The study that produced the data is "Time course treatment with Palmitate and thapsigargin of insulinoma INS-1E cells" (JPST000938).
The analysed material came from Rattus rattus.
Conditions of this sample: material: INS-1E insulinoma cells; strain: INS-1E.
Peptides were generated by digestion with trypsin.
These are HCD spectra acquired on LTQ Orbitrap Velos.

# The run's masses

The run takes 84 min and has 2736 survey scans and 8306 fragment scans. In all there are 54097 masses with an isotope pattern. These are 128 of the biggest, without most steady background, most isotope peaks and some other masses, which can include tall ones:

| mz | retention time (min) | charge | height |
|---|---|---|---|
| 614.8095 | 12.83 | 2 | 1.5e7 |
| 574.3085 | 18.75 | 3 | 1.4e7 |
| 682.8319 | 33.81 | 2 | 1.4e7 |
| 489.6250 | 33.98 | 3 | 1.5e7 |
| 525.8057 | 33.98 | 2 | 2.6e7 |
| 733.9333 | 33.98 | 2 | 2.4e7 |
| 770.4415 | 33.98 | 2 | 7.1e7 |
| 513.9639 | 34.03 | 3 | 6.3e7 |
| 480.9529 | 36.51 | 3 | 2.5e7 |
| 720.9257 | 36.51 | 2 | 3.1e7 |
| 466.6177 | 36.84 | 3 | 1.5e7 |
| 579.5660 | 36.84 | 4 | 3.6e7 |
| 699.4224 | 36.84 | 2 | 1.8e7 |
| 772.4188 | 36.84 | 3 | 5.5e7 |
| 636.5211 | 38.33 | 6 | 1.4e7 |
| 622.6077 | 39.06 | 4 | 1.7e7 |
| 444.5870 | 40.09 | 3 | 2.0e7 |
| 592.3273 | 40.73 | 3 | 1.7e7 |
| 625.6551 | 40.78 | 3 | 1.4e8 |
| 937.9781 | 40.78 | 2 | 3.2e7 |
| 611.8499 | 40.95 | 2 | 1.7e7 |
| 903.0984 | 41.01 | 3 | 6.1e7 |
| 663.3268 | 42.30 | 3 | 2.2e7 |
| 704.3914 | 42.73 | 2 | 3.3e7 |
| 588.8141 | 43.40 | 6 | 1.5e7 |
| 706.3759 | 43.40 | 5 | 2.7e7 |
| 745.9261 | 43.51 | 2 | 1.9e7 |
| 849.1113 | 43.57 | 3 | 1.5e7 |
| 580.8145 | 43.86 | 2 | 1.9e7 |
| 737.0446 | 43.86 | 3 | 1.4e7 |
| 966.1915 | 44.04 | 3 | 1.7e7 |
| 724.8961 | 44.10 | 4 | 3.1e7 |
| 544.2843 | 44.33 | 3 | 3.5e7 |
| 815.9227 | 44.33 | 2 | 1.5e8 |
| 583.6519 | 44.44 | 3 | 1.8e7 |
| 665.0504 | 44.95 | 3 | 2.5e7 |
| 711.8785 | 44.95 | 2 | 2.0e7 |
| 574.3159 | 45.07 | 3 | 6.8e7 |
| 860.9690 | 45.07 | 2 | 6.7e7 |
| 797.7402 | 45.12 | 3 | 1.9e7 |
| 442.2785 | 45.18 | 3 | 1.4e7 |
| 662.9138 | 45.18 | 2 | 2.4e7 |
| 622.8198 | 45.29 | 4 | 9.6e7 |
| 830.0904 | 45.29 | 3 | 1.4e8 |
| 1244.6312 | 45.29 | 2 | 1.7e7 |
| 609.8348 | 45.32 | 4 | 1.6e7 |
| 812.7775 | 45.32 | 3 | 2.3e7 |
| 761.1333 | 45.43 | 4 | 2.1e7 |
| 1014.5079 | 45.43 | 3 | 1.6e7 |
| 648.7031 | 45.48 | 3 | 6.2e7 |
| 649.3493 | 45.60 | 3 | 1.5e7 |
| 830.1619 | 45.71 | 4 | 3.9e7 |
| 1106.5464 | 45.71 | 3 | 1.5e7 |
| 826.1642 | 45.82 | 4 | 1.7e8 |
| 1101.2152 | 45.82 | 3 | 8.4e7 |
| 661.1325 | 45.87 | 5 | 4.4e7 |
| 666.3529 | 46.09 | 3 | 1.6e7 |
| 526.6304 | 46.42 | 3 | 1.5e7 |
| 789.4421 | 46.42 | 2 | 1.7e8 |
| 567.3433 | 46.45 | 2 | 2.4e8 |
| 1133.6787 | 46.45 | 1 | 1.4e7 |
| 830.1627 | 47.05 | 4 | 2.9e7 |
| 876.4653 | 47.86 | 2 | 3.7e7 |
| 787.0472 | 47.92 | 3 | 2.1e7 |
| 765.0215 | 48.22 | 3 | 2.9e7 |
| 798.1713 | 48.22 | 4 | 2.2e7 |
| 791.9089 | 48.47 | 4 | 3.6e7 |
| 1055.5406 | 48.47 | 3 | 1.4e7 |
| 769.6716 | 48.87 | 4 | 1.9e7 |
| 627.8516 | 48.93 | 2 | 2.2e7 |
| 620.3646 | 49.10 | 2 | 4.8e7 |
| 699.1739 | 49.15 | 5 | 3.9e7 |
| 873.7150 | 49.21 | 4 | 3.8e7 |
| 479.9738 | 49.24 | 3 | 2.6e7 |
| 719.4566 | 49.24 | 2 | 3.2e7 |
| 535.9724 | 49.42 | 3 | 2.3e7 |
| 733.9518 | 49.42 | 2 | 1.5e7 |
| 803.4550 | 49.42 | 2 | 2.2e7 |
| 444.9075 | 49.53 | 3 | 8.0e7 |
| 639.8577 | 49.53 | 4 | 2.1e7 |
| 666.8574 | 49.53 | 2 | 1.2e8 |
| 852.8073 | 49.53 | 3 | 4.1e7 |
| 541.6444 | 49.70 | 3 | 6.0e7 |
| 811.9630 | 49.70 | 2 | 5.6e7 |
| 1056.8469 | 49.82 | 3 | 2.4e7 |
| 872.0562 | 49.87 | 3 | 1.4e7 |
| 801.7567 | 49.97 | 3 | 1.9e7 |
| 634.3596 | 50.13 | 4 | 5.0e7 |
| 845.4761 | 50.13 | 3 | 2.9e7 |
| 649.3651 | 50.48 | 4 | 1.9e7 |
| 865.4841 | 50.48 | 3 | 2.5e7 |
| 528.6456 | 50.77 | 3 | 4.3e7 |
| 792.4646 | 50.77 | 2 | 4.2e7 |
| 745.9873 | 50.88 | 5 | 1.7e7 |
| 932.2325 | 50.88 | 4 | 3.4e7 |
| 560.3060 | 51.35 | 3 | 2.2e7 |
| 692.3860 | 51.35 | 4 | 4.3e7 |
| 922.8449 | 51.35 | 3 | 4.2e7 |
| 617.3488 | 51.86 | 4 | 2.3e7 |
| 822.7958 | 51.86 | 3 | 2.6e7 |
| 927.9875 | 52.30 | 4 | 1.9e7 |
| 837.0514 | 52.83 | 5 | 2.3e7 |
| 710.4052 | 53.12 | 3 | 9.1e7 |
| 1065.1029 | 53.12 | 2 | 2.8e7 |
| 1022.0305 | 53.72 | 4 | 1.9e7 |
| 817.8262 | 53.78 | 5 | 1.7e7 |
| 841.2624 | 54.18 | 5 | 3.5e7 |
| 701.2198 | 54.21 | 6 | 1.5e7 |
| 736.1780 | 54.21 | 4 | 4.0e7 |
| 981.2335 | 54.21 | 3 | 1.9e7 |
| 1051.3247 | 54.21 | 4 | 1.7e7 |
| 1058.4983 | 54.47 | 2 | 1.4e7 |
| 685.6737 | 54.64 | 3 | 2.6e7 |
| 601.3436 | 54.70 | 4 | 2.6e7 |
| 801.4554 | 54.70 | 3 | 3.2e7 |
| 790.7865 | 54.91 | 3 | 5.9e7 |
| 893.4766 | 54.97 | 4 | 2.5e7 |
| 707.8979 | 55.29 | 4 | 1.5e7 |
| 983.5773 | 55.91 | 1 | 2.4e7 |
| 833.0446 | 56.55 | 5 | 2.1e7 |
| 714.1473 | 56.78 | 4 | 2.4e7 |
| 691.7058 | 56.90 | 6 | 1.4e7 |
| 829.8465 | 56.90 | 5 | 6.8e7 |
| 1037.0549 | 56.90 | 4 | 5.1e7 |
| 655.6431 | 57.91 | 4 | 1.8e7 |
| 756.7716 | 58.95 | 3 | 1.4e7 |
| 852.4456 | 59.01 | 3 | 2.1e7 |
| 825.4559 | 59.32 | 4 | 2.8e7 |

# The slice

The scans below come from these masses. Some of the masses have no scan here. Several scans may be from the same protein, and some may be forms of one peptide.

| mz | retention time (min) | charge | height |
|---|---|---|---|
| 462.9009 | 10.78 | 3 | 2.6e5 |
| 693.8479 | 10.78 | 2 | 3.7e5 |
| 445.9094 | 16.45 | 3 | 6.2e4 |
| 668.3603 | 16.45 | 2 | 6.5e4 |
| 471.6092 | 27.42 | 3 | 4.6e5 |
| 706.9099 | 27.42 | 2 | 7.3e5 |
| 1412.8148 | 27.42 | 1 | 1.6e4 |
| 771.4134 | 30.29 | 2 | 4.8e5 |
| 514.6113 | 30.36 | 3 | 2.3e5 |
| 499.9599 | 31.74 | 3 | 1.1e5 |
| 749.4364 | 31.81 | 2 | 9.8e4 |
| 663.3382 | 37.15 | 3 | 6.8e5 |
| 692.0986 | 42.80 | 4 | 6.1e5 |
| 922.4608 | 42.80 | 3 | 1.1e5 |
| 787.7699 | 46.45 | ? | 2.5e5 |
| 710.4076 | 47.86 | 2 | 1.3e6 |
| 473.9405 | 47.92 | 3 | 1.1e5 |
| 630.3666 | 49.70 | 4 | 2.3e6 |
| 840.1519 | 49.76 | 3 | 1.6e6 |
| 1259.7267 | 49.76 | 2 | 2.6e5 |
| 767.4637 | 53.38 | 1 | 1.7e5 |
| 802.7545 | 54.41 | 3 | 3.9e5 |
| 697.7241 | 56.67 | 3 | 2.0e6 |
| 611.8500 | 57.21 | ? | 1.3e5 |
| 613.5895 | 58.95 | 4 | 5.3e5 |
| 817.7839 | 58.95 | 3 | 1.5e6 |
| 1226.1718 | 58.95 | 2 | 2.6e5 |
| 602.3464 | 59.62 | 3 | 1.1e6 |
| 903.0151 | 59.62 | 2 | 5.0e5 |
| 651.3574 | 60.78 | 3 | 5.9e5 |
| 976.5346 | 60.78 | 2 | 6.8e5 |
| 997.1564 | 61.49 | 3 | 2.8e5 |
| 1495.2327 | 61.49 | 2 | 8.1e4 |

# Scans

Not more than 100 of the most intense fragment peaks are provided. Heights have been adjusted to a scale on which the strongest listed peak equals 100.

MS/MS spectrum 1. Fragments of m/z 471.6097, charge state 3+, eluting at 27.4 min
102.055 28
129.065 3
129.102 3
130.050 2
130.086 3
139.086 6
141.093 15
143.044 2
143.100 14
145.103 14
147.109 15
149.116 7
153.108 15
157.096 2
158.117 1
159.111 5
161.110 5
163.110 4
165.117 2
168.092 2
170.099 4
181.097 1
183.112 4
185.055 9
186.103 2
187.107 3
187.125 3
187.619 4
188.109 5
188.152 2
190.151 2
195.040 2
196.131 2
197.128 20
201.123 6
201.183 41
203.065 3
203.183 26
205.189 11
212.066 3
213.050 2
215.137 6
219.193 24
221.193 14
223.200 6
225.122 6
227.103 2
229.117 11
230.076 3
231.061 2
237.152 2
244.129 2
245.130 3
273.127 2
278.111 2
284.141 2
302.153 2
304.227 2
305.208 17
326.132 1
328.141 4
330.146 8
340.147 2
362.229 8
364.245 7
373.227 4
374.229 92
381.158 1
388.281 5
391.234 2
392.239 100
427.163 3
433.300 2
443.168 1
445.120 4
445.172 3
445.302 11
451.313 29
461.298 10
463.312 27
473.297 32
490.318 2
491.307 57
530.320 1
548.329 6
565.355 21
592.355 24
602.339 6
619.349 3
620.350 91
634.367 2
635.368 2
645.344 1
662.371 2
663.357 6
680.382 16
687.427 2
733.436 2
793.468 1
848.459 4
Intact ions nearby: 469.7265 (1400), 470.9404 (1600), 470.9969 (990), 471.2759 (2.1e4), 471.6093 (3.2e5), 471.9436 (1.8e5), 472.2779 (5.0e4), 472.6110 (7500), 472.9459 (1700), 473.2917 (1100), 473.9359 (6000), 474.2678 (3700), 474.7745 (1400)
Identified fragments: 102.055 is imm(E); 201.123 is internal-VE-CO; 229.117 is internal-VE; 230.076 is internal-DN; 305.208 is cleaved tag; 364.245 is a1; 392.239 is b1; 433.300 is y1-H2O; 451.313 is y1; 463.312 is a2; 473.297 is b2-H2O; 491.307 is b2; 548.329 is y2-NH3; 565.355 is y2; 592.355 is a3; 602.339 is b3-H2O; 620.350 is b3; 662.371 is y3-H2O; 663.357 is y3-NH3; 680.382 is y3; 733.436 is b4; 793.468 is y4; 848.459 is b5
Ranking:
* (+304.21)-SVEIDNK(+304.21) 99%

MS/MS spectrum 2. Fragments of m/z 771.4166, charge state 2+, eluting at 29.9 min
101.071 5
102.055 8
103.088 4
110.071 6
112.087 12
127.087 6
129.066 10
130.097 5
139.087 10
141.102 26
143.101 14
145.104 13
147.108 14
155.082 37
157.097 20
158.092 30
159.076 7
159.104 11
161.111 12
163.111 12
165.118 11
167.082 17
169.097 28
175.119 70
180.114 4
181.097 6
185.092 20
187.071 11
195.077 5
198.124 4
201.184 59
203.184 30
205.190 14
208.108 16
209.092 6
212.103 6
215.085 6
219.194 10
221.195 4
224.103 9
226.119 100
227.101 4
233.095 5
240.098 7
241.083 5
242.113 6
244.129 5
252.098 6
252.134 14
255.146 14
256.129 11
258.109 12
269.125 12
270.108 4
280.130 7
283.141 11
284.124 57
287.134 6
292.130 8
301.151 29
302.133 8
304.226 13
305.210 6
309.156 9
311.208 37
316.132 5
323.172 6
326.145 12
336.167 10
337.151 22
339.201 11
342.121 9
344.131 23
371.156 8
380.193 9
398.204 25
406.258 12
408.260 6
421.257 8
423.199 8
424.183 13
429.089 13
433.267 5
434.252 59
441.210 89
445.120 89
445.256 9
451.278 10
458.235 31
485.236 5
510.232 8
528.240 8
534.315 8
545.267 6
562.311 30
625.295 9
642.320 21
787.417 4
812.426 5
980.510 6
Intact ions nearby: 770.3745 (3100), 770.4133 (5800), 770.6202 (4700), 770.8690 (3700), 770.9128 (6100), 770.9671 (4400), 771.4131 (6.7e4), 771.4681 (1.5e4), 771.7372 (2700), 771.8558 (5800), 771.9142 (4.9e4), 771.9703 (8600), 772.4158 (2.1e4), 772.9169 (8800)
Identified fragments: 101.071 is imm(Q); 102.055 is imm(E); 112.087 is imm(R-NH3); 158.092 is y1-NH3; 175.119 is y1; 224.103 is internal-SPG-H2O; 226.119 is internal-PAG; 242.113 is internal-SPG; 284.124 is internal-PGE; 287.134 is y2-NH3; 305.210 is cleaved tag; 339.201 is internal-PAGL; 371.156 is internal-SPGE; 398.204 is y8-NH3(2+); 406.258 is a1; 434.252 is b1; 441.210 is y4-NH3; 458.235 is y4; 528.240 is y5-NH3; 534.315 is a2; 545.267 is y5; 562.311 is b2; 625.295 is y6-NH3; 642.320 is y6; 787.417 is b5; 812.426 is y8; 980.510 is y10
Ranking:
* (+304.21)-EQPAGLPSPGER 99%

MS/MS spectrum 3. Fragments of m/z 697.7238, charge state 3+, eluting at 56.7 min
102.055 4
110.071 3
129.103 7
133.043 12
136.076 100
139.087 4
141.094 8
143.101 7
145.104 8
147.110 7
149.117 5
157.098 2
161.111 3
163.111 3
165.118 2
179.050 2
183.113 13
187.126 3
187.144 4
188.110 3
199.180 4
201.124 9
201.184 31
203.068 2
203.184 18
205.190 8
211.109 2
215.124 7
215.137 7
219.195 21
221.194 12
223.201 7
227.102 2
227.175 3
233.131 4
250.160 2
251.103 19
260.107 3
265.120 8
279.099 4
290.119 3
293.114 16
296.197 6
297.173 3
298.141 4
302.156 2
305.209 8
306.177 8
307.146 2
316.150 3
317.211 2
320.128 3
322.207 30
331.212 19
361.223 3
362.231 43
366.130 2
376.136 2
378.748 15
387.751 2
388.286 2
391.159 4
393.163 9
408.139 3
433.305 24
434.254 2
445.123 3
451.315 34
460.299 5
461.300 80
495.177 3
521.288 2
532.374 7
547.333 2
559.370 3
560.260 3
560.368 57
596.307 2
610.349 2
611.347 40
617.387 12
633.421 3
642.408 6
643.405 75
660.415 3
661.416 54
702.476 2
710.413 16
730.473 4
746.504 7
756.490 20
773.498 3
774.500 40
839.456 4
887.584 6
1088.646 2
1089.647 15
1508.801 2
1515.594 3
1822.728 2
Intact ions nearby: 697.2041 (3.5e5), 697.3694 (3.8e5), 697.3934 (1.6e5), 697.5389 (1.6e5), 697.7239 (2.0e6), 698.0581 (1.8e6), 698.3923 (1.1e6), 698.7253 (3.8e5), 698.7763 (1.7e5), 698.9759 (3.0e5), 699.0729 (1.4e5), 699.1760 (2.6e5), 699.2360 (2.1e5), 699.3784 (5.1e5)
Identified fragments: 102.055 is imm(E); 133.043 is imm(C(cam)); 136.076 is imm(Y); 183.113 is internal-VT-H2O; 187.144 is internal-TL-CO; 199.180 is internal-LL-CO; 201.124 is internal-VT; 203.068 is internal-SD; 215.137 is internal-TL; 227.175 is internal-LL; 251.103 is internal-DY-CO; 260.107 is internal-VC(+57.02); 265.120 is internal-YE-CO; 279.099 is internal-DY; 293.114 is internal-YE; 298.141 is internal-LSD-H2O; 305.209 is cleaved tag; 306.177 is y2(2+); 316.150 is internal-LSD; 362.231 is b1; 366.130 is internal-SDY; 408.139 is internal-DYE; 433.305 is a2; 451.315 is y1; 461.300 is b2; 495.177 is internal-SDYE; 532.374 is a3; 560.368 is b3; 611.347 is y2; 633.421 is a4; 643.405 is b4-H2O; 661.416 is b4; 710.413 is y3; 746.504 is a5; 756.490 is b5-H2O; 774.500 is b5; 839.456 is y4; 887.584 is b6; 1089.647 is b8
Ranking:
* (+304.21)-GVVTLLSDYEVC(+57.02)K(+304.21) 99%

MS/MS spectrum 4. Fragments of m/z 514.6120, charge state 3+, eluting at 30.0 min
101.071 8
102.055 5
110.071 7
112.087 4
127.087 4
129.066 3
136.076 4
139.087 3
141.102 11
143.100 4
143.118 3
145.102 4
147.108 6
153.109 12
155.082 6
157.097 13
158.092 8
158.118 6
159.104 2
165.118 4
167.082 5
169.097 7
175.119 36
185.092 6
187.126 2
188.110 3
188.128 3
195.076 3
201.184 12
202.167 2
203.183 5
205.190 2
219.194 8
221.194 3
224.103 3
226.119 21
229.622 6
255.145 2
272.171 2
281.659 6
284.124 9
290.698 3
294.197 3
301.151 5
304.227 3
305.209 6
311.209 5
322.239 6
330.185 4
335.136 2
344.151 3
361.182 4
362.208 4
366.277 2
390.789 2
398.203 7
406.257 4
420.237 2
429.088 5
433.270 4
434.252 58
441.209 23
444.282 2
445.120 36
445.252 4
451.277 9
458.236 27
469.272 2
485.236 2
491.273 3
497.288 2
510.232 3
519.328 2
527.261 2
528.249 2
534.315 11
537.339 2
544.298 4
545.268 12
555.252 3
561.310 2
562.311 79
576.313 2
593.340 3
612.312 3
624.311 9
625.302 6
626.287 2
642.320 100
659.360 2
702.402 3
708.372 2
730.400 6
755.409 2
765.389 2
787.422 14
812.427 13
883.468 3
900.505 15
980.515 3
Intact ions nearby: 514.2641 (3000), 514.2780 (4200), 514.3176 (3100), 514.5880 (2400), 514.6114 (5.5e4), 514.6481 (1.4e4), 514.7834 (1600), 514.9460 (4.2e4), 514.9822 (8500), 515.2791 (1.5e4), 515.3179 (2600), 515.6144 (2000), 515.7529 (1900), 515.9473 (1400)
Same neutral mass as scan 2, in a different charge state and at about the same time. Recurring here: scan 2's b2, b5, y1, y4, y5, y6, y8 and y10.
Identified fragments: 101.071 is imm(Q); 102.055 is imm(E); 112.087 is imm(R-NH3); 127.087 is internal-PG-CO; 129.066 is internal-AG; 141.102 is internal-PA-CO; 155.082 is internal-PG; 157.097 is internal-PS-CO; 158.092 is y1-NH3; 167.082 is internal-PS-H2O; 169.097 is internal-PA; 175.119 is y1; 185.092 is internal-PS; 226.119 is internal-QP; 229.622 is y4(2+); 284.124 is internal-PGE; 305.209 is cleaved tag; 344.151 is y3-NH3; 361.182 is y3; 398.203 is y8-NH3(2+); 406.257 is a1; 434.252 is b1; 441.209 is y4-NH3; 458.236 is y4; 527.261 is y5-H2O; 528.249 is y5-NH3; 534.315 is a2; 544.298 is b2-H2O; 545.268 is y5; 562.311 is b2; 624.311 is y6-H2O; 625.302 is y6-NH3; 642.320 is y6; 659.360 is b3; 702.402 is a4; 730.400 is b4; 755.409 is y7; 787.422 is b5; 812.427 is y8; 883.468 is y9; 900.505 is b6; 980.515 is y10
Ranking:
* (+304.21)-EQPAGLPSPGER 99%

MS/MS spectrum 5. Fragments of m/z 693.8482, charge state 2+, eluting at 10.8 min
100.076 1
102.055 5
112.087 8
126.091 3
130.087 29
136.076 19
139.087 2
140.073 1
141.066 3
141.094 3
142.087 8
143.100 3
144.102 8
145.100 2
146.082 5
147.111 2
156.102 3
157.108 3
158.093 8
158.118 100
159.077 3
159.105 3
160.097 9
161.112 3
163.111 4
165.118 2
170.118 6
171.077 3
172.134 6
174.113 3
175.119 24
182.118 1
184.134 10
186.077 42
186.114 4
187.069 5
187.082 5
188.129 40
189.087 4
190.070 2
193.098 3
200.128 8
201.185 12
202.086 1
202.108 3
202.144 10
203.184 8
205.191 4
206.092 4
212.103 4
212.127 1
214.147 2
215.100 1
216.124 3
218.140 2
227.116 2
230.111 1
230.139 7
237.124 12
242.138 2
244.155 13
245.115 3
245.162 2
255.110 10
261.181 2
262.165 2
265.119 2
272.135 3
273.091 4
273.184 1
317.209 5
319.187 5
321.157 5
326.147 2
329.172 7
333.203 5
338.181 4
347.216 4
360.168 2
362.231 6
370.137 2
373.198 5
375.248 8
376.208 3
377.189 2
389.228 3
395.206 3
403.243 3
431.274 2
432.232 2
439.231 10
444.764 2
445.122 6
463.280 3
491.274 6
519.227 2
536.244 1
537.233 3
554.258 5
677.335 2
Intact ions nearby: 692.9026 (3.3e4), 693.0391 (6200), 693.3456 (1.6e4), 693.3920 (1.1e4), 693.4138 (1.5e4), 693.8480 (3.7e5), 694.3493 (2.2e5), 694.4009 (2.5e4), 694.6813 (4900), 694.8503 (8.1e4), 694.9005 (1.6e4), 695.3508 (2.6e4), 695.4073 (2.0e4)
Identified fragments: 102.055 is imm(E); 112.087 is imm(R-NH3); 136.076 is imm(Y); 157.108 is y1-H2O; 158.093 is y1-NH3; 175.119 is y1; 321.157 is y2-NH3; 338.181 is y2; 362.231 is b1; 439.231 is y3; 463.280 is a2; 491.274 is b2; 536.244 is y4-H2O; 537.233 is y4-NH3; 554.258 is y4; 677.335 is b4
Ranking:
* (+304.21)-GEADRDTYR 90%

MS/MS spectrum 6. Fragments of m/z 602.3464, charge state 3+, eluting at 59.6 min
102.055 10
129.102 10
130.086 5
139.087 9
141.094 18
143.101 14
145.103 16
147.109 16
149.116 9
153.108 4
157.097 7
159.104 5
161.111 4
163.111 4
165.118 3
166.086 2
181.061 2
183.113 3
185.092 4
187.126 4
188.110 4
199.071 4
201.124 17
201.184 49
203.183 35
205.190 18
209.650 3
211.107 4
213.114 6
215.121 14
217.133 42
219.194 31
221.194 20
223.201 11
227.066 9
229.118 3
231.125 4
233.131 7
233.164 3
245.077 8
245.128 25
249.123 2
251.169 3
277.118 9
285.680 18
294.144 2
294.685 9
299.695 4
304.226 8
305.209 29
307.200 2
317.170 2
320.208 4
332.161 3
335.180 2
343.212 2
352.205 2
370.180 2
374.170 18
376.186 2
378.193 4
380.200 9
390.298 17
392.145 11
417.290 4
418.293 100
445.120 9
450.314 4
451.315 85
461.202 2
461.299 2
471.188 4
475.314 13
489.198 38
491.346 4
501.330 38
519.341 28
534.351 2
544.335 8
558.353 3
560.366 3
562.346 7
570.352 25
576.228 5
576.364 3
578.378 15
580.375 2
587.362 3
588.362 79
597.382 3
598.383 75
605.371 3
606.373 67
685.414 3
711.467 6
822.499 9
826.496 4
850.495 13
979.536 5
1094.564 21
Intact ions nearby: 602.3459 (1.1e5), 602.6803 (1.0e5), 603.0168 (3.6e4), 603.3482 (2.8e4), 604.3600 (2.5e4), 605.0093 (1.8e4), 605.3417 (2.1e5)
Identified fragments: 102.055 is imm(E); 157.097 is internal-SP-CO; 185.092 is internal-SP; 201.124 is internal-DI-CO; 217.133 is internal-PF-CO; 227.066 is internal-ED-H2O; 229.118 is internal-DI; 245.077 is internal-ED; 245.128 is internal-PF; 249.123 is internal-FE-CO; 277.118 is internal-FE; 299.695 is y2(2+); 305.209 is cleaved tag; 332.161 is internal-SPF; 374.170 is internal-PFE; 376.186 is internal-DIF; 390.298 is a1; 392.145 is internal-FED; 418.293 is b1; 451.315 is y1; 461.202 is internal-SPFE; 489.198 is internal-PFED; 491.346 is a2; 501.330 is b2-H2O; 519.341 is b2; 578.378 is a3; 580.375 is y2-H2O; 588.362 is b3-H2O; 598.383 is y2; 606.373 is b3; 685.414 is b4-H2O; 711.467 is y3; 822.499 is a5; 826.496 is y4; 850.495 is b5; 979.536 is b6; 1094.564 is b7
Ranking:
* (+304.21)-LTSPFEDIFK(+304.21) 99%

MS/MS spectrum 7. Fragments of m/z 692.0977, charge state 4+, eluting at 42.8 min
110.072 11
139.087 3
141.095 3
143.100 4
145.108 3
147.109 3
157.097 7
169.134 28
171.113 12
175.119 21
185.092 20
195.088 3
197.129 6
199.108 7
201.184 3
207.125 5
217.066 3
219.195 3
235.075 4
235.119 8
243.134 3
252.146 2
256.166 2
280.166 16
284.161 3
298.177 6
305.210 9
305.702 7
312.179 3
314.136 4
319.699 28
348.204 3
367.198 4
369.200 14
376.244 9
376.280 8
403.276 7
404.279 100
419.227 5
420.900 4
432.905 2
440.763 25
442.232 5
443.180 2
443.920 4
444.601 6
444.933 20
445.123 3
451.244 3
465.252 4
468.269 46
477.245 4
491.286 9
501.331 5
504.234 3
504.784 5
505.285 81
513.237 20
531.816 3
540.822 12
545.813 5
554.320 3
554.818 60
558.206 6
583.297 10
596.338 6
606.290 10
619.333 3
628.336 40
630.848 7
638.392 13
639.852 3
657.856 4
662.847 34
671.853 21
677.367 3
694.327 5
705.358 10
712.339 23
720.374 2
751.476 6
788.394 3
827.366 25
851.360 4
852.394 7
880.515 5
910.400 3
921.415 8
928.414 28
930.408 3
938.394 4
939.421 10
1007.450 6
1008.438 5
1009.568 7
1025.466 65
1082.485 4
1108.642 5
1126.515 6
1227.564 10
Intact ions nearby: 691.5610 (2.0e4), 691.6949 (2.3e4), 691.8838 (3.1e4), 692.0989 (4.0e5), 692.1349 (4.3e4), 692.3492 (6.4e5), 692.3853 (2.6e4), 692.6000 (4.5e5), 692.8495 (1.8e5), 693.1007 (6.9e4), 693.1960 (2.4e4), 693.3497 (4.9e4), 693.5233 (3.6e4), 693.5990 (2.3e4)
Identified fragments: 110.072 is imm(H); 157.097 is internal-VG; 169.134 is internal-PV-CO; 171.113 is internal-TP-CO; 175.119 is y1; 185.092 is internal-SP; 195.088 is internal-GH; 197.129 is internal-PV; 199.108 is internal-TP; 207.125 is internal-PH-CO; 217.066 is internal-M(+15.99)S-H2O; 235.075 is internal-M(+15.99)S; 235.119 is internal-PH; 243.134 is internal-LE; 280.166 is internal-PVT-H2O; 284.161 is internal-SPV; 298.177 is internal-PVT; 305.210 is cleaved tag; 312.179 is y2; 314.136 is internal-PTD; 319.699 is b3(2+); 348.204 is internal-PHL; 369.200 is y3; 376.244 is b4(2+); 404.279 is b1; 440.763 is b5(2+); 443.180 is internal-PTDE; 451.244 is y4-NH3; 468.269 is y4; 477.245 is internal-PHLE; 501.331 is b2; 505.285 is b6(2+); 513.237 is y9(2+); 545.813 is b7-H2O(2+); 554.818 is b7(2+); 558.206 is internal-PTDED; 583.297 is y5; 606.290 is internal-PHLEE; 619.333 is b8-H2O(2+); 628.336 is b8(2+); 638.392 is b3; 662.847 is b9-H2O(2+); 671.853 is b9(2+); 694.327 is y6-H2O; 705.358 is internal-PHLEEV; 712.339 is y6; 720.374 is b10(2+); 751.476 is b4; 827.366 is y7; 880.515 is b5; 910.400 is y8-H2O; 928.414 is y8; 1007.450 is y9-H2O; 1008.438 is y9-NH3; 1009.568 is b6; 1025.466 is y9; 1108.642 is b7; 1126.515 is y10; 1227.564 is y11
Ranking:
* (+304.21)-VPHLEEVM(+15.99)SPVTTPTDEDVGHR 99%

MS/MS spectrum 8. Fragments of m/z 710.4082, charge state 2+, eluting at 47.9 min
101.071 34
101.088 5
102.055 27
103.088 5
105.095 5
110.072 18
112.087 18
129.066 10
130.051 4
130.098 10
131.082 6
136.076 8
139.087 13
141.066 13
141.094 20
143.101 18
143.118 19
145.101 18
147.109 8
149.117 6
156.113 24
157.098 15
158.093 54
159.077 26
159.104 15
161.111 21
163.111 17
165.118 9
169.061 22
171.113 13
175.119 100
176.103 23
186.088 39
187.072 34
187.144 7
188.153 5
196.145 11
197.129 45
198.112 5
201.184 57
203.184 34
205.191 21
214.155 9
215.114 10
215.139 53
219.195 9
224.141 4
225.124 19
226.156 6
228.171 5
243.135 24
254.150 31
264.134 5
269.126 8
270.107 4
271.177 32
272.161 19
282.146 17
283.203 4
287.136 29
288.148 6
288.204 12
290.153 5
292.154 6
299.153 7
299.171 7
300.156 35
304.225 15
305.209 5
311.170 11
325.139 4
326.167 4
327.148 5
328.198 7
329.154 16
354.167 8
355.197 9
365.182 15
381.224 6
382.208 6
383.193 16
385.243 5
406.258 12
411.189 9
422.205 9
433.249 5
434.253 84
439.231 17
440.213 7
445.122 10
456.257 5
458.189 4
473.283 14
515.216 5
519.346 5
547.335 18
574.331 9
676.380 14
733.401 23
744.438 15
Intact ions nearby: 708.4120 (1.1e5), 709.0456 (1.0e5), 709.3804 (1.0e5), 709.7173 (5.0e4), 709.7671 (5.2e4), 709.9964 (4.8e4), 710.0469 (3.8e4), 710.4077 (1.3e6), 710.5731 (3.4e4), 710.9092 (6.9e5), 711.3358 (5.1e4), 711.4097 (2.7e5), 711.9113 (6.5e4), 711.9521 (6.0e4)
Identified fragments: 101.071 is imm(Q); 102.055 is imm(E); 112.087 is imm(R-NH3); 158.093 is y1-NH3; 175.119 is y1; 254.150 is internal-GLT-H2O; 269.126 is internal-TGQ-H2O; 271.177 is y2-NH3; 272.161 is internal-GLT; 282.146 is internal-LEG-H2O; 287.136 is internal-TGQ; 288.204 is y2; 299.171 is internal-GQL; 300.156 is internal-LEG; 305.209 is cleaved tag; 406.258 is a1; 434.253 is b1; 456.257 is y4-NH3; 473.283 is y4; 519.346 is a2; 547.335 is b2; 574.331 is y5; 676.380 is b3; 733.401 is b4; 744.438 is y7
Ranking:
* (+304.21)-ELEGLTGQLR 99%

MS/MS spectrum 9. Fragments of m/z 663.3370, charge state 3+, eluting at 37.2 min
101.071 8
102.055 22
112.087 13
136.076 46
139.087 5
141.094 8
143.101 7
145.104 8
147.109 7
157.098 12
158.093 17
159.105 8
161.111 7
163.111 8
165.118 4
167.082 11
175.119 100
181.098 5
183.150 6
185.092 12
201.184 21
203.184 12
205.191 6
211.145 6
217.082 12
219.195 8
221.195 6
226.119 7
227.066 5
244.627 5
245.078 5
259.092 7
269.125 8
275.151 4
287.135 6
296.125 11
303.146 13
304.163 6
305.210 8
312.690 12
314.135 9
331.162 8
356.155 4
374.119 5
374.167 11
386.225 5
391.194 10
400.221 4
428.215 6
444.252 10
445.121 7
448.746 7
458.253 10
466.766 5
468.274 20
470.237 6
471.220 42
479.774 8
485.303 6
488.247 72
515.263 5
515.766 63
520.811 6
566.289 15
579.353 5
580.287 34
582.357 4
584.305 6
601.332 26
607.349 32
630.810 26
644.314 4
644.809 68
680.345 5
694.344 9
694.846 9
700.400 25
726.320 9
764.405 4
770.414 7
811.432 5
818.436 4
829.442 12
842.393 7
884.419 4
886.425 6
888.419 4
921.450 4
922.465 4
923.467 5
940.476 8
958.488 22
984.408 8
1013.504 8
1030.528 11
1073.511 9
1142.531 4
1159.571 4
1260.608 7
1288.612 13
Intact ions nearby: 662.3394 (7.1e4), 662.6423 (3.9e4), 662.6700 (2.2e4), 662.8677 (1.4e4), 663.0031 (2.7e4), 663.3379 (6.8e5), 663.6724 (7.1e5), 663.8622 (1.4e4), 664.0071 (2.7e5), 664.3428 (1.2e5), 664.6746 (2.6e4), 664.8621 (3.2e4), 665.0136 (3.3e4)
Identified fragments: 101.071 is imm(Q); 102.055 is imm(E); 112.087 is imm(R-NH3); 136.076 is imm(Y); 157.098 is internal-PS-CO; 158.093 is y1-NH3; 167.082 is internal-PS-H2O; 175.119 is y1; 183.150 is internal-LP-CO; 185.092 is internal-PS; 211.145 is internal-LP; 217.082 is internal-SE; 227.066 is internal-DE-H2O; 244.627 is y4(2+); 245.078 is internal-DE; 259.092 is internal-EE; 287.135 is y2-NH3; 296.125 is internal-PSE-H2O; 304.163 is y2; 305.210 is cleaved tag; 312.690 is b2(2+); 314.135 is internal-PSE; 374.119 is internal-DEE; 374.167 is y3-NH3; 391.194 is y3; 458.253 is b4(2+); 468.274 is b1; 470.237 is y4-H2O; 471.220 is y4-NH3; 488.247 is y4; 515.766 is b5(2+); 580.287 is b6(2+); 584.305 is y5-NH3; 601.332 is y5; 607.349 is b2-NH3; 644.809 is b7(2+); 694.344 is b8(2+); 694.846 is b8(2+) 13C; 700.400 is y6; 770.414 is b3-NH3; 811.432 is y7-H2O; 829.442 is y7; 940.476 is y8-H2O; 958.488 is y8; 1013.504 is b5-NH3; 1030.528 is b5; 1073.511 is y9; 1159.571 is b6; 1260.608 is a7; 1288.612 is b7
Ranking:
* (+304.21)-YRYQDEEVLPSER 99%

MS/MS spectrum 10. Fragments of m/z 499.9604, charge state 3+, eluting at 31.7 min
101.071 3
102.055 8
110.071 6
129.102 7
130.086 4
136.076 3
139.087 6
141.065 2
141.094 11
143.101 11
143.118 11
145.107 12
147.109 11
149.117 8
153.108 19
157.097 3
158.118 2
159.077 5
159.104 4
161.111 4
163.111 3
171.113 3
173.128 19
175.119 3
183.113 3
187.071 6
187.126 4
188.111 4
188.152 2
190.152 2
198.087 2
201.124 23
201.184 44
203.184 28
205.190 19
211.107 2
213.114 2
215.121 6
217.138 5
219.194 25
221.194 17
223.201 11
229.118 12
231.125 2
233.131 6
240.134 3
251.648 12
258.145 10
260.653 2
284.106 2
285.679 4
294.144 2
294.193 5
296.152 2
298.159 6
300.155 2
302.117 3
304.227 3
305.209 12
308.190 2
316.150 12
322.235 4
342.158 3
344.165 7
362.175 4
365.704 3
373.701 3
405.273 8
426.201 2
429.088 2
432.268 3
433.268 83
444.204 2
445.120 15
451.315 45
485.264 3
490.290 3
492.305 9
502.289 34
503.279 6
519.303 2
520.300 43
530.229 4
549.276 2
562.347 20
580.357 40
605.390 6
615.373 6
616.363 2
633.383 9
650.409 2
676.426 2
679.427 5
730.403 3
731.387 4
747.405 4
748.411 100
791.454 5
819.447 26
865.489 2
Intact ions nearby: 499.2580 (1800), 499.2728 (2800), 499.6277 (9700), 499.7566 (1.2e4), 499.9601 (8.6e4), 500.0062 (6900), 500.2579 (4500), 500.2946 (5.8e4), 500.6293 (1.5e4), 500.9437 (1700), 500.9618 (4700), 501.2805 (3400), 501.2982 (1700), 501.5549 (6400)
Identified fragments: 101.071 is imm(Q); 102.055 is imm(E); 143.118 is internal-AV-CO; 159.077 is internal-DA-CO; 171.113 is internal-AV; 173.128 is internal-SL-CO; 183.113 is internal-SL-H2O; 187.071 is internal-DA; 201.124 is internal-SL; 229.118 is internal-LD; 300.155 is internal-LDA; 305.209 is cleaved tag; 316.150 is internal-SLD; 405.273 is a1; 433.268 is b1; 451.315 is y1; 492.305 is a2; 502.289 is b2-H2O; 503.279 is b2-NH3; 520.300 is b2; 562.347 is y2-H2O; 580.357 is y2; 605.390 is a3; 615.373 is b3-H2O; 616.363 is b3-NH3; 633.383 is b3; 679.427 is y3; 730.403 is b4-H2O; 731.387 is b4-NH3; 748.411 is b4; 791.454 is a5; 819.447 is b5; 865.489 is y5
Ranking:
* (+304.21)-QSLDAVEK(+304.21) 99%

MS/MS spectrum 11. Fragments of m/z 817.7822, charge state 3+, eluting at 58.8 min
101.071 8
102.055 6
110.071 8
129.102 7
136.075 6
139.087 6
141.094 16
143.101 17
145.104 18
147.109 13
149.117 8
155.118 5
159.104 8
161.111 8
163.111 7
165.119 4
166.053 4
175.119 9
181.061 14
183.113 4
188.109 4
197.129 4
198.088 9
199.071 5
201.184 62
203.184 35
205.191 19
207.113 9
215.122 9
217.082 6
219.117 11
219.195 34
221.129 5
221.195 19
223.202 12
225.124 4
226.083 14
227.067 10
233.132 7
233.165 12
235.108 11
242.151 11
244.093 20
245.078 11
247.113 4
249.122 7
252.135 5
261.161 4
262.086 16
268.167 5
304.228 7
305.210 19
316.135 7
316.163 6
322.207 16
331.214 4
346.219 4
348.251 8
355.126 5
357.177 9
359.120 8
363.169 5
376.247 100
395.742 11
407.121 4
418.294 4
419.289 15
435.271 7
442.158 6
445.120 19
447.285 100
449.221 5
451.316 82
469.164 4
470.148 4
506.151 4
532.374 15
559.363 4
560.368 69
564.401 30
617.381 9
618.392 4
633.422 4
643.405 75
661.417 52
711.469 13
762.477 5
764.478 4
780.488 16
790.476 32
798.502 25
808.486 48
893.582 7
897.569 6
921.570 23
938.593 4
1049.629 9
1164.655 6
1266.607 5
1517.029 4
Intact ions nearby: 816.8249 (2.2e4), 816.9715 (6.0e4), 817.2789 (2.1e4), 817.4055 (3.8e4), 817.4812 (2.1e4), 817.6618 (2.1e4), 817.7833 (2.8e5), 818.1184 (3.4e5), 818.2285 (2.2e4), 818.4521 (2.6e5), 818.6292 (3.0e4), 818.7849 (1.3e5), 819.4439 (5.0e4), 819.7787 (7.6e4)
Identified fragments: 101.071 is imm(Q); 102.055 is imm(E); 207.113 is internal-SF-CO; 217.082 is internal-DE-CO; 219.117 is internal-M(+15.99)V-CO; 221.129 is internal-TF-CO; 227.067 is internal-DE-H2O; 233.165 is internal-FL-CO; 235.108 is internal-SF; 242.151 is internal-LQ; 244.093 is internal-QD; 245.078 is internal-DE; 247.113 is internal-M(+15.99)V; 249.122 is internal-TF; 261.161 is internal-FL; 262.086 is internal-NM(+15.99); 305.210 is cleaved tag; 348.251 is a1; 357.177 is internal-LQD; 359.120 is internal-DEN; 376.247 is b1; 419.289 is a2; 447.285 is b2; 451.316 is y1; 506.151 is internal-DENM(+15.99); 532.374 is a3; 560.368 is b3; 564.401 is y2; 633.422 is a4; 643.405 is b4-H2O; 661.417 is b4; 711.469 is y3; 780.488 is y4-H2O; 790.476 is b5-H2O; 798.502 is y4; 808.486 is b5; 893.582 is a6; 897.569 is y5; 921.570 is b6; 1049.629 is b7; 1164.655 is b8
Ranking:
* (+304.21)-AALTFLQDENM(+15.99)VSFIK(+304.21) 99%

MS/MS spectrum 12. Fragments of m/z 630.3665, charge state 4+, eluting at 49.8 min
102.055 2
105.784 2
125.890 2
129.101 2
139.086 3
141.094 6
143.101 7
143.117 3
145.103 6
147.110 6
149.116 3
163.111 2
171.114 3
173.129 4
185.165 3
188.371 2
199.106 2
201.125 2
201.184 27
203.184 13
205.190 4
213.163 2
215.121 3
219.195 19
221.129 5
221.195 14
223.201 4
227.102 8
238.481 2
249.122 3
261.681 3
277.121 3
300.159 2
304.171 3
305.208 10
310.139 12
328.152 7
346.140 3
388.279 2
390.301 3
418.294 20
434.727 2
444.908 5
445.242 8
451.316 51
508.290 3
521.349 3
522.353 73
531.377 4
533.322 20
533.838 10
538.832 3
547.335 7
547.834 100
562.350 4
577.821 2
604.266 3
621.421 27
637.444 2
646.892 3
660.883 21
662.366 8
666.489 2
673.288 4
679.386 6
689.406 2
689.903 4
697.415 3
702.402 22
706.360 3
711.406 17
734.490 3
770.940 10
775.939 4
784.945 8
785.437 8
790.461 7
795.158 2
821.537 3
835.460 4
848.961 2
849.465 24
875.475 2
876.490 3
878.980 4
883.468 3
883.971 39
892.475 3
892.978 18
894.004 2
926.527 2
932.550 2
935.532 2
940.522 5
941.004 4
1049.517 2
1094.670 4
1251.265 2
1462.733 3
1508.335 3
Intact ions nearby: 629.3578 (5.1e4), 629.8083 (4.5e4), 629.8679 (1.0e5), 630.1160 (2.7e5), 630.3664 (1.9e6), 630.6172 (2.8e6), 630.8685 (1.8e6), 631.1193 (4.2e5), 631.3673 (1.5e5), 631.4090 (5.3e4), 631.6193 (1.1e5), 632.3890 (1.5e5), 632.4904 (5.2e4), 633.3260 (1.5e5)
Identified fragments: 102.055 is imm(E); 143.117 is internal-VA-CO; 171.114 is internal-VA; 173.129 is internal-SL-CO; 185.165 is internal-LV-CO; 199.106 is internal-PE-CO; 201.125 is internal-SL; 213.163 is internal-LV; 221.129 is internal-TF-CO; 227.102 is internal-PE; 249.122 is internal-TF; 261.681 is y2(2+); 277.121 is internal-FE; 305.208 is cleaved tag; 310.139 is internal-PET-H2O; 328.152 is internal-PET; 390.301 is a1; 418.294 is b1; 451.316 is y1; 522.353 is y2; 533.322 is b2; 538.832 is b4-H2O(2+); 547.834 is b4(2+); 562.350 is internal-EK(+304.21); 604.266 is internal-PETFE; 621.421 is y3; 660.883 is b6(2+); 662.366 is b3; 702.402 is b7-H2O(2+); 711.406 is b7(2+); 775.939 is b8-H2O(2+); 784.945 is b8(2+); 785.437 is b8(2+) 13C; 821.537 is y5; 849.465 is b9(2+); 883.971 is b10-H2O(2+); 892.978 is b10(2+); 940.522 is b11-H2O(2+); 941.004 is b11-NH3(2+); 1094.670 is b4
Ranking:
* (+304.21)-IDEK(+304.21)PETFESLVAK(+304.21) 99%

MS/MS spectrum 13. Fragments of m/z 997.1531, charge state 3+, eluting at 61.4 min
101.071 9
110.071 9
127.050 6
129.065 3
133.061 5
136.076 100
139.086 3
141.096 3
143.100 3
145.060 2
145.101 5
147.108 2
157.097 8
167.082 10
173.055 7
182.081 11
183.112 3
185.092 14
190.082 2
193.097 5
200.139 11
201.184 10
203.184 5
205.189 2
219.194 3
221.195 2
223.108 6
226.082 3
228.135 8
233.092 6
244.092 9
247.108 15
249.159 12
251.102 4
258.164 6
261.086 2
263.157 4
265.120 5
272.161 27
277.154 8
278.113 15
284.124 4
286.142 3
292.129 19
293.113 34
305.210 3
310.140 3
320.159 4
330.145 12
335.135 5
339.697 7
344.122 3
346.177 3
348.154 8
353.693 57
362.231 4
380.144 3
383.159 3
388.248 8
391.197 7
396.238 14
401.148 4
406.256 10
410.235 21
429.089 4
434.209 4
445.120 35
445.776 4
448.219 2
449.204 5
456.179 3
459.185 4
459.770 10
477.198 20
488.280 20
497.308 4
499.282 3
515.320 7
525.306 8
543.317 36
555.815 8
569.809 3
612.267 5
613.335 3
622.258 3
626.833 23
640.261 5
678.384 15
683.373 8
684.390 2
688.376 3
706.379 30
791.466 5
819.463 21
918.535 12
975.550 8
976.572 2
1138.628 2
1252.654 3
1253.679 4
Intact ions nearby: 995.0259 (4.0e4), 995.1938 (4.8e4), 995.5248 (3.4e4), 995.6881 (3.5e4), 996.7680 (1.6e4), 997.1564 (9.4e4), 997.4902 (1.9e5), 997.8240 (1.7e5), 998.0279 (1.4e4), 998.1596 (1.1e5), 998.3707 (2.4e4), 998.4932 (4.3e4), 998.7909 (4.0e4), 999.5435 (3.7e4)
Identified fragments: 101.071 is imm(Q); 110.071 is imm(H); 136.076 is imm(Y); 145.060 is internal-GD-CO; 157.097 is internal-VG; 167.082 is internal-PS-H2O; 173.055 is internal-GD; 182.081 is y1; 185.092 is internal-PS; 200.139 is internal-NL-CO; 223.108 is internal-SY-CO; 228.135 is internal-NL; 233.092 is internal-SY-H2O; 244.092 is internal-DQ; 249.159 is internal-YI-CO; 251.102 is internal-SY; 263.157 is b2-H2O(2+); 272.161 is b2(2+); 277.154 is internal-YI; 278.113 is internal-YN; 286.142 is internal-LGD; 292.129 is y2-H2O; 293.113 is y2-NH3; 305.210 is cleaved tag; 310.140 is y2; 320.159 is internal-VGY; 330.145 is internal-PSY-H2O; 335.135 is internal-GYN; 348.154 is internal-PSY; 353.693 is b3(2+); 380.144 is internal-SYE; 391.197 is internal-YNL; 406.256 is b1; 410.235 is b4(2+); 448.219 is internal-GYNL; 456.179 is internal-YEY; 459.770 is b5(2+); 477.198 is internal-PSYE; 488.280 is b6(2+); 515.320 is a2; 525.306 is b2-H2O; 543.317 is b2; 569.809 is b7(2+); 626.833 is b8(2+); 640.261 is internal-PSYEY; 678.384 is a3; 683.373 is b9(2+); 688.376 is b3-H2O; 706.379 is b3; 791.466 is a4; 819.463 is b4; 918.535 is b5; 975.550 is b6; 1138.628 is b7; 1252.654 is b8
Ranking:
* (+304.21)-THYIVGYNLPSYEYLYNLGDQY 99%

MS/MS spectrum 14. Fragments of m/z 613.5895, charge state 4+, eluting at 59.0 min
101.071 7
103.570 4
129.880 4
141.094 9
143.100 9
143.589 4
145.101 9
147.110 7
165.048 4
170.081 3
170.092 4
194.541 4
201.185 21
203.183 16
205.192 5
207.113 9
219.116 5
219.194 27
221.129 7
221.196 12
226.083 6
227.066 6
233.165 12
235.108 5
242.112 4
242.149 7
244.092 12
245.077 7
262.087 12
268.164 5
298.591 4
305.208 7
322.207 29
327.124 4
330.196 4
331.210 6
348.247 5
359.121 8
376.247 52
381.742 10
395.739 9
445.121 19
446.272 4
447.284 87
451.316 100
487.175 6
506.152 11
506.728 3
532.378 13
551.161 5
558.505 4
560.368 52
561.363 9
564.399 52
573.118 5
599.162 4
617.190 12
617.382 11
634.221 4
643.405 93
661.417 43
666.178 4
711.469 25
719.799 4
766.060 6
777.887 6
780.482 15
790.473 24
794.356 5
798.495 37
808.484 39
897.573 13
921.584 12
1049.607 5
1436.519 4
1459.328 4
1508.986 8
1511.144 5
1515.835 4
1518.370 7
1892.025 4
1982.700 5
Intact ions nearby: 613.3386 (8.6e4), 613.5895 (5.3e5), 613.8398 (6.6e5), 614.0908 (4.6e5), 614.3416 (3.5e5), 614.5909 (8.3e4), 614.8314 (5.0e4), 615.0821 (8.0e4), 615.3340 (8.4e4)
Same neutral mass as scan 11, in a different charge state and at about the same time. Shared peaks include scan 11's b4, b5, b7, y1, y2, y3, y4 and y5.
Identified fragments: 101.071 is imm(Q); 207.113 is internal-SF-CO; 227.066 is internal-DE-H2O; 235.108 is internal-SF; 242.149 is internal-LQ; 244.092 is internal-QD; 245.077 is internal-DE; 262.087 is internal-NM(+15.99); 305.208 is cleaved tag; 348.247 is a1; 359.121 is internal-DEN; 376.247 is b1; 447.284 is b2; 451.316 is y1; 487.175 is internal-QDEN; 506.152 is internal-DENM(+15.99); 532.378 is a3; 560.368 is b3; 561.363 is b3 13C; 564.399 is y2; 643.405 is b4-H2O; 661.417 is b4; 711.469 is y3; 780.482 is y4-H2O; 790.473 is b5-H2O; 798.495 is y4; 808.484 is b5; 897.573 is y5; 1049.607 is b7
Ranking:
* (+304.21)-AALTFLQDENM(+15.99)VSFIK(+304.21) 99%

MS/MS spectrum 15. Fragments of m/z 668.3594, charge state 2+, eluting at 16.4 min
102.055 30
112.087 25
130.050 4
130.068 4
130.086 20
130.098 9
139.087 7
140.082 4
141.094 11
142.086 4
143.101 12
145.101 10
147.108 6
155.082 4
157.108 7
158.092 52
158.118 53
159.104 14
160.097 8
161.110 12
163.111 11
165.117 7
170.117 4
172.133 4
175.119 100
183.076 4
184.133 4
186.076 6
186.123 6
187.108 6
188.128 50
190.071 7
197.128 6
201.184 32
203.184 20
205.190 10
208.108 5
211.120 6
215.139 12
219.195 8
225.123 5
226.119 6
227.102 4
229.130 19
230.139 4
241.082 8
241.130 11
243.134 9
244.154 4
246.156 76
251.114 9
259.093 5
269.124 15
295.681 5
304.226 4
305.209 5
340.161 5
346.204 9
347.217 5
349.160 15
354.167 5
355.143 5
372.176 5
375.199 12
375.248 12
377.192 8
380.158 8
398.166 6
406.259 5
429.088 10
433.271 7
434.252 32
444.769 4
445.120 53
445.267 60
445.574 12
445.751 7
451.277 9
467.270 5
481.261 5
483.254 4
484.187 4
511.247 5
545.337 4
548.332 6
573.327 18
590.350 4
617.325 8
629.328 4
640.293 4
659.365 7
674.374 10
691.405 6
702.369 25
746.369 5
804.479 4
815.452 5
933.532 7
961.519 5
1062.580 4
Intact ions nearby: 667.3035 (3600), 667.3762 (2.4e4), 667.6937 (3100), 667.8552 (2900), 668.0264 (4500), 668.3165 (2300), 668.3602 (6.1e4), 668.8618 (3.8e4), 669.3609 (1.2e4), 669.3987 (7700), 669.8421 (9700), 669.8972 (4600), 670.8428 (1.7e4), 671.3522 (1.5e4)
Identified fragments: 102.055 is imm(E); 112.087 is imm(R-NH3); 157.108 is y1-H2O; 158.092 is y1-NH3; 175.119 is y1; 229.130 is y2-NH3; 246.156 is y2; 305.209 is cleaved tag; 354.167 is internal-ELE-H2O; 372.176 is internal-ELE; 375.199 is y3; 406.259 is a1; 434.252 is b1; 481.261 is b5(2+); 573.327 is b2-NH3; 590.350 is b2; 617.325 is y5; 659.365 is prec-H2O(2+); 691.405 is a3; 702.369 is b3-NH3; 746.369 is y6; 815.452 is b4-NH3; 933.532 is a5; 961.519 is b5
Ranking:
* (+304.21)-ERELEEAR 99%

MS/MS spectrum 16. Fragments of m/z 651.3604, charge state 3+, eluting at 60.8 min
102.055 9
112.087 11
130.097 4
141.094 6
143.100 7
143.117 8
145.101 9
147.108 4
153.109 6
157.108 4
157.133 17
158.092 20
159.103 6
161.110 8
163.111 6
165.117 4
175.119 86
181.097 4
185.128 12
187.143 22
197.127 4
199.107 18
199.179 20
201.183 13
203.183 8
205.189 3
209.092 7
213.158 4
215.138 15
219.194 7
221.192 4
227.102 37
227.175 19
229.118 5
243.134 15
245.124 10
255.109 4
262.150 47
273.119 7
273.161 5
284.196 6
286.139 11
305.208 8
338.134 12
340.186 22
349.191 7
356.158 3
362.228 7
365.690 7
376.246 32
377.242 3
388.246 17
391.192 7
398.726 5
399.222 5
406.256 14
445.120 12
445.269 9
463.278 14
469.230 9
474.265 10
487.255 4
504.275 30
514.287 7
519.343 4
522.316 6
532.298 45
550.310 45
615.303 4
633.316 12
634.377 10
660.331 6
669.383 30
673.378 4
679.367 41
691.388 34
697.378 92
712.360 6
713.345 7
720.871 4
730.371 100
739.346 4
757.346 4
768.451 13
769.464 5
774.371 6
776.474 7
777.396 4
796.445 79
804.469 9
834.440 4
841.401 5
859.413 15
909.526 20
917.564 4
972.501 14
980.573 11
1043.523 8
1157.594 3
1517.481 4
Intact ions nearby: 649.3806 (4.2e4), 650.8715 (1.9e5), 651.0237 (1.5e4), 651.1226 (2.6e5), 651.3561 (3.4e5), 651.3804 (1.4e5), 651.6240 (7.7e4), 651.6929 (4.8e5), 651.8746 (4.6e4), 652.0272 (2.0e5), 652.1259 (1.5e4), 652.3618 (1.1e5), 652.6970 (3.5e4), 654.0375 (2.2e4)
Identified fragments: 102.055 is imm(E); 112.087 is imm(R-NH3); 157.108 is y1-H2O; 157.133 is internal-LA-CO; 158.092 is y1-NH3; 175.119 is y1; 185.128 is internal-LA; 199.107 is internal-EP-CO; 209.092 is internal-EP-H2O; 213.158 is internal-VL; 215.138 is internal-LE-CO; 227.102 is internal-EP; 243.134 is internal-LE; 245.124 is y2-NH3; 262.150 is y2; 284.196 is internal-VLA; 305.208 is cleaved tag; 340.186 is internal-LEP; 365.690 is y6(2+); 376.246 is b1; 391.192 is y3; 445.269 is b2-H2O; 463.278 is b2; 469.230 is internal-LEPE; 487.255 is y4-NH3; 504.275 is y4; 522.316 is a3; 532.298 is b3-H2O; 550.310 is b3; 615.303 is y5-H2O; 633.316 is y5; 669.383 is a4; 679.367 is b4-H2O; 697.378 is b4; 712.360 is y6-H2O; 713.345 is y6-NH3; 730.371 is y6; 768.451 is a5; 769.464 is a5 13C; 796.445 is b5; 841.401 is y7-H2O; 859.413 is y7; 909.526 is b6; 972.501 is y8; 980.573 is b7; 1043.523 is y9
Ranking:
* (+304.21)-ASSFVLALEPELESR 99%

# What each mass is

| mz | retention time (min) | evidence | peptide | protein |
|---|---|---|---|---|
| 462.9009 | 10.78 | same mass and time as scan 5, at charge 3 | (+304.21)-GEADRDTYR | Rps10 |
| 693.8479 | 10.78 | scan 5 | (+304.21)-GEADRDTYR | Rps10 |
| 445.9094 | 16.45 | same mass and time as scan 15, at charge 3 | (+304.21)-ERELEEAR | Tln1 |
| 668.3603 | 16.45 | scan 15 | (+304.21)-ERELEEAR | Tln1 |
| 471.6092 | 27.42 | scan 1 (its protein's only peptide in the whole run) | (+304.21)-SVEIDNK(+304.21) | Yme1l1 (rests on one peptide) |
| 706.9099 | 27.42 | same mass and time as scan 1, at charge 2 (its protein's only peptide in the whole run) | (+304.21)-SVEIDNK(+304.21) | Yme1l1 (rests on one peptide) |
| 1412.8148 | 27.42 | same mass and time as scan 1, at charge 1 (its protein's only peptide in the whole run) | (+304.21)-SVEIDNK(+304.21) | Yme1l1 (rests on one peptide) |
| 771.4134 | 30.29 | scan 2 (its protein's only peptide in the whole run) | (+304.21)-EQPAGLPSPGER | Ctdp1 (rests on one peptide) |
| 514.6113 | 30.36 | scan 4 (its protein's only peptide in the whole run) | (+304.21)-EQPAGLPSPGER | Ctdp1 (rests on one peptide) |
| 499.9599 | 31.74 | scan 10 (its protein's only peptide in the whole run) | (+304.21)-QSLDAVEK(+304.21) | Cpt1a (rests on one peptide) |
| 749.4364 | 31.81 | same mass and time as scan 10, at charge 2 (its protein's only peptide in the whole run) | (+304.21)-QSLDAVEK(+304.21) | Cpt1a (rests on one peptide) |
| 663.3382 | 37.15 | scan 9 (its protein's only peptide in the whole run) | (+304.21)-YRYQDEEVLPSER | Dlg1 (rests on one peptide) |
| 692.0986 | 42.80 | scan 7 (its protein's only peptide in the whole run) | (+304.21)-VPHLEEVM(+15.99)SPVTTPTDEDVGHR | Gramd1b (rests on one peptide) |
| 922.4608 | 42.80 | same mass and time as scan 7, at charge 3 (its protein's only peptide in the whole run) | (+304.21)-VPHLEEVM(+15.99)SPVTTPTDEDVGHR | Gramd1b (rests on one peptide) |
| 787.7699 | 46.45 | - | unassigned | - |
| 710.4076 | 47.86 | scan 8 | (+304.21)-ELEGLTGQLR | Golga2 |
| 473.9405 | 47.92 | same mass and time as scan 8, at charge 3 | (+304.21)-ELEGLTGQLR | Golga2 |
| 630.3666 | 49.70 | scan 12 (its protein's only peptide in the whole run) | (+304.21)-IDEK(+304.21)PETFESLVAK(+304.21) | Slc4a1ap (rests on one peptide) |
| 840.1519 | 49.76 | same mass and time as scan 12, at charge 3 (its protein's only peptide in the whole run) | (+304.21)-IDEK(+304.21)PETFESLVAK(+304.21) | Slc4a1ap (rests on one peptide) |
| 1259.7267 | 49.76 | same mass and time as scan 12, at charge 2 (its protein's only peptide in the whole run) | (+304.21)-IDEK(+304.21)PETFESLVAK(+304.21) | Slc4a1ap (rests on one peptide) |
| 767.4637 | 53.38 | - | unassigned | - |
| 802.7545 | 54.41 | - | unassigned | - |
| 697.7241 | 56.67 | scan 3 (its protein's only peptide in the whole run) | (+304.21)-GVVTLLSDYEVC(+57.02)K(+304.21) | Mrto4 (rests on one peptide) |
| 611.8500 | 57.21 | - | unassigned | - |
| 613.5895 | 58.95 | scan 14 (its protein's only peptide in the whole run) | (+304.21)-AALTFLQDENM(+15.99)VSFIK(+304.21) | Ttc39a (rests on one peptide) |
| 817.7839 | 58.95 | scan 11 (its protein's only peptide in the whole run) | (+304.21)-AALTFLQDENM(+15.99)VSFIK(+304.21) | Ttc39a (rests on one peptide) |
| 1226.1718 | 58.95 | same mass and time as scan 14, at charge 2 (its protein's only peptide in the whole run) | (+304.21)-AALTFLQDENM(+15.99)VSFIK(+304.21) | Ttc39a (rests on one peptide) |
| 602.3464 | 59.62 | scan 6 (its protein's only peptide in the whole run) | (+304.21)-LTSPFEDIFK(+304.21) | Pola2 (rests on one peptide) |
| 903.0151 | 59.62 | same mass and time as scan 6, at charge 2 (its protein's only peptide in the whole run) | (+304.21)-LTSPFEDIFK(+304.21) | Pola2 (rests on one peptide) |
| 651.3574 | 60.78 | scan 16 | (+304.21)-ASSFVLALEPELESR | Rpn1 |
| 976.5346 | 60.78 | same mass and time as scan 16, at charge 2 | (+304.21)-ASSFVLALEPELESR | Rpn1 |
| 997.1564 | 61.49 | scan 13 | (+304.21)-THYIVGYNLPSYEYLYNLGDQY | Rpn1 |
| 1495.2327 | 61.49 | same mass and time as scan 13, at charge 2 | (+304.21)-THYIVGYNLPSYEYLYNLGDQY | Rpn1 |

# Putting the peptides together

- Scans 13 and 16: 2 peptides of Dolichyl-diphosphooligosaccharide--protein glycosyltransferase subunit 1 (Rpn1, P07153, Rattus norvegicus). These scans cover residues 64-78 and 326-347 of its 605 residues.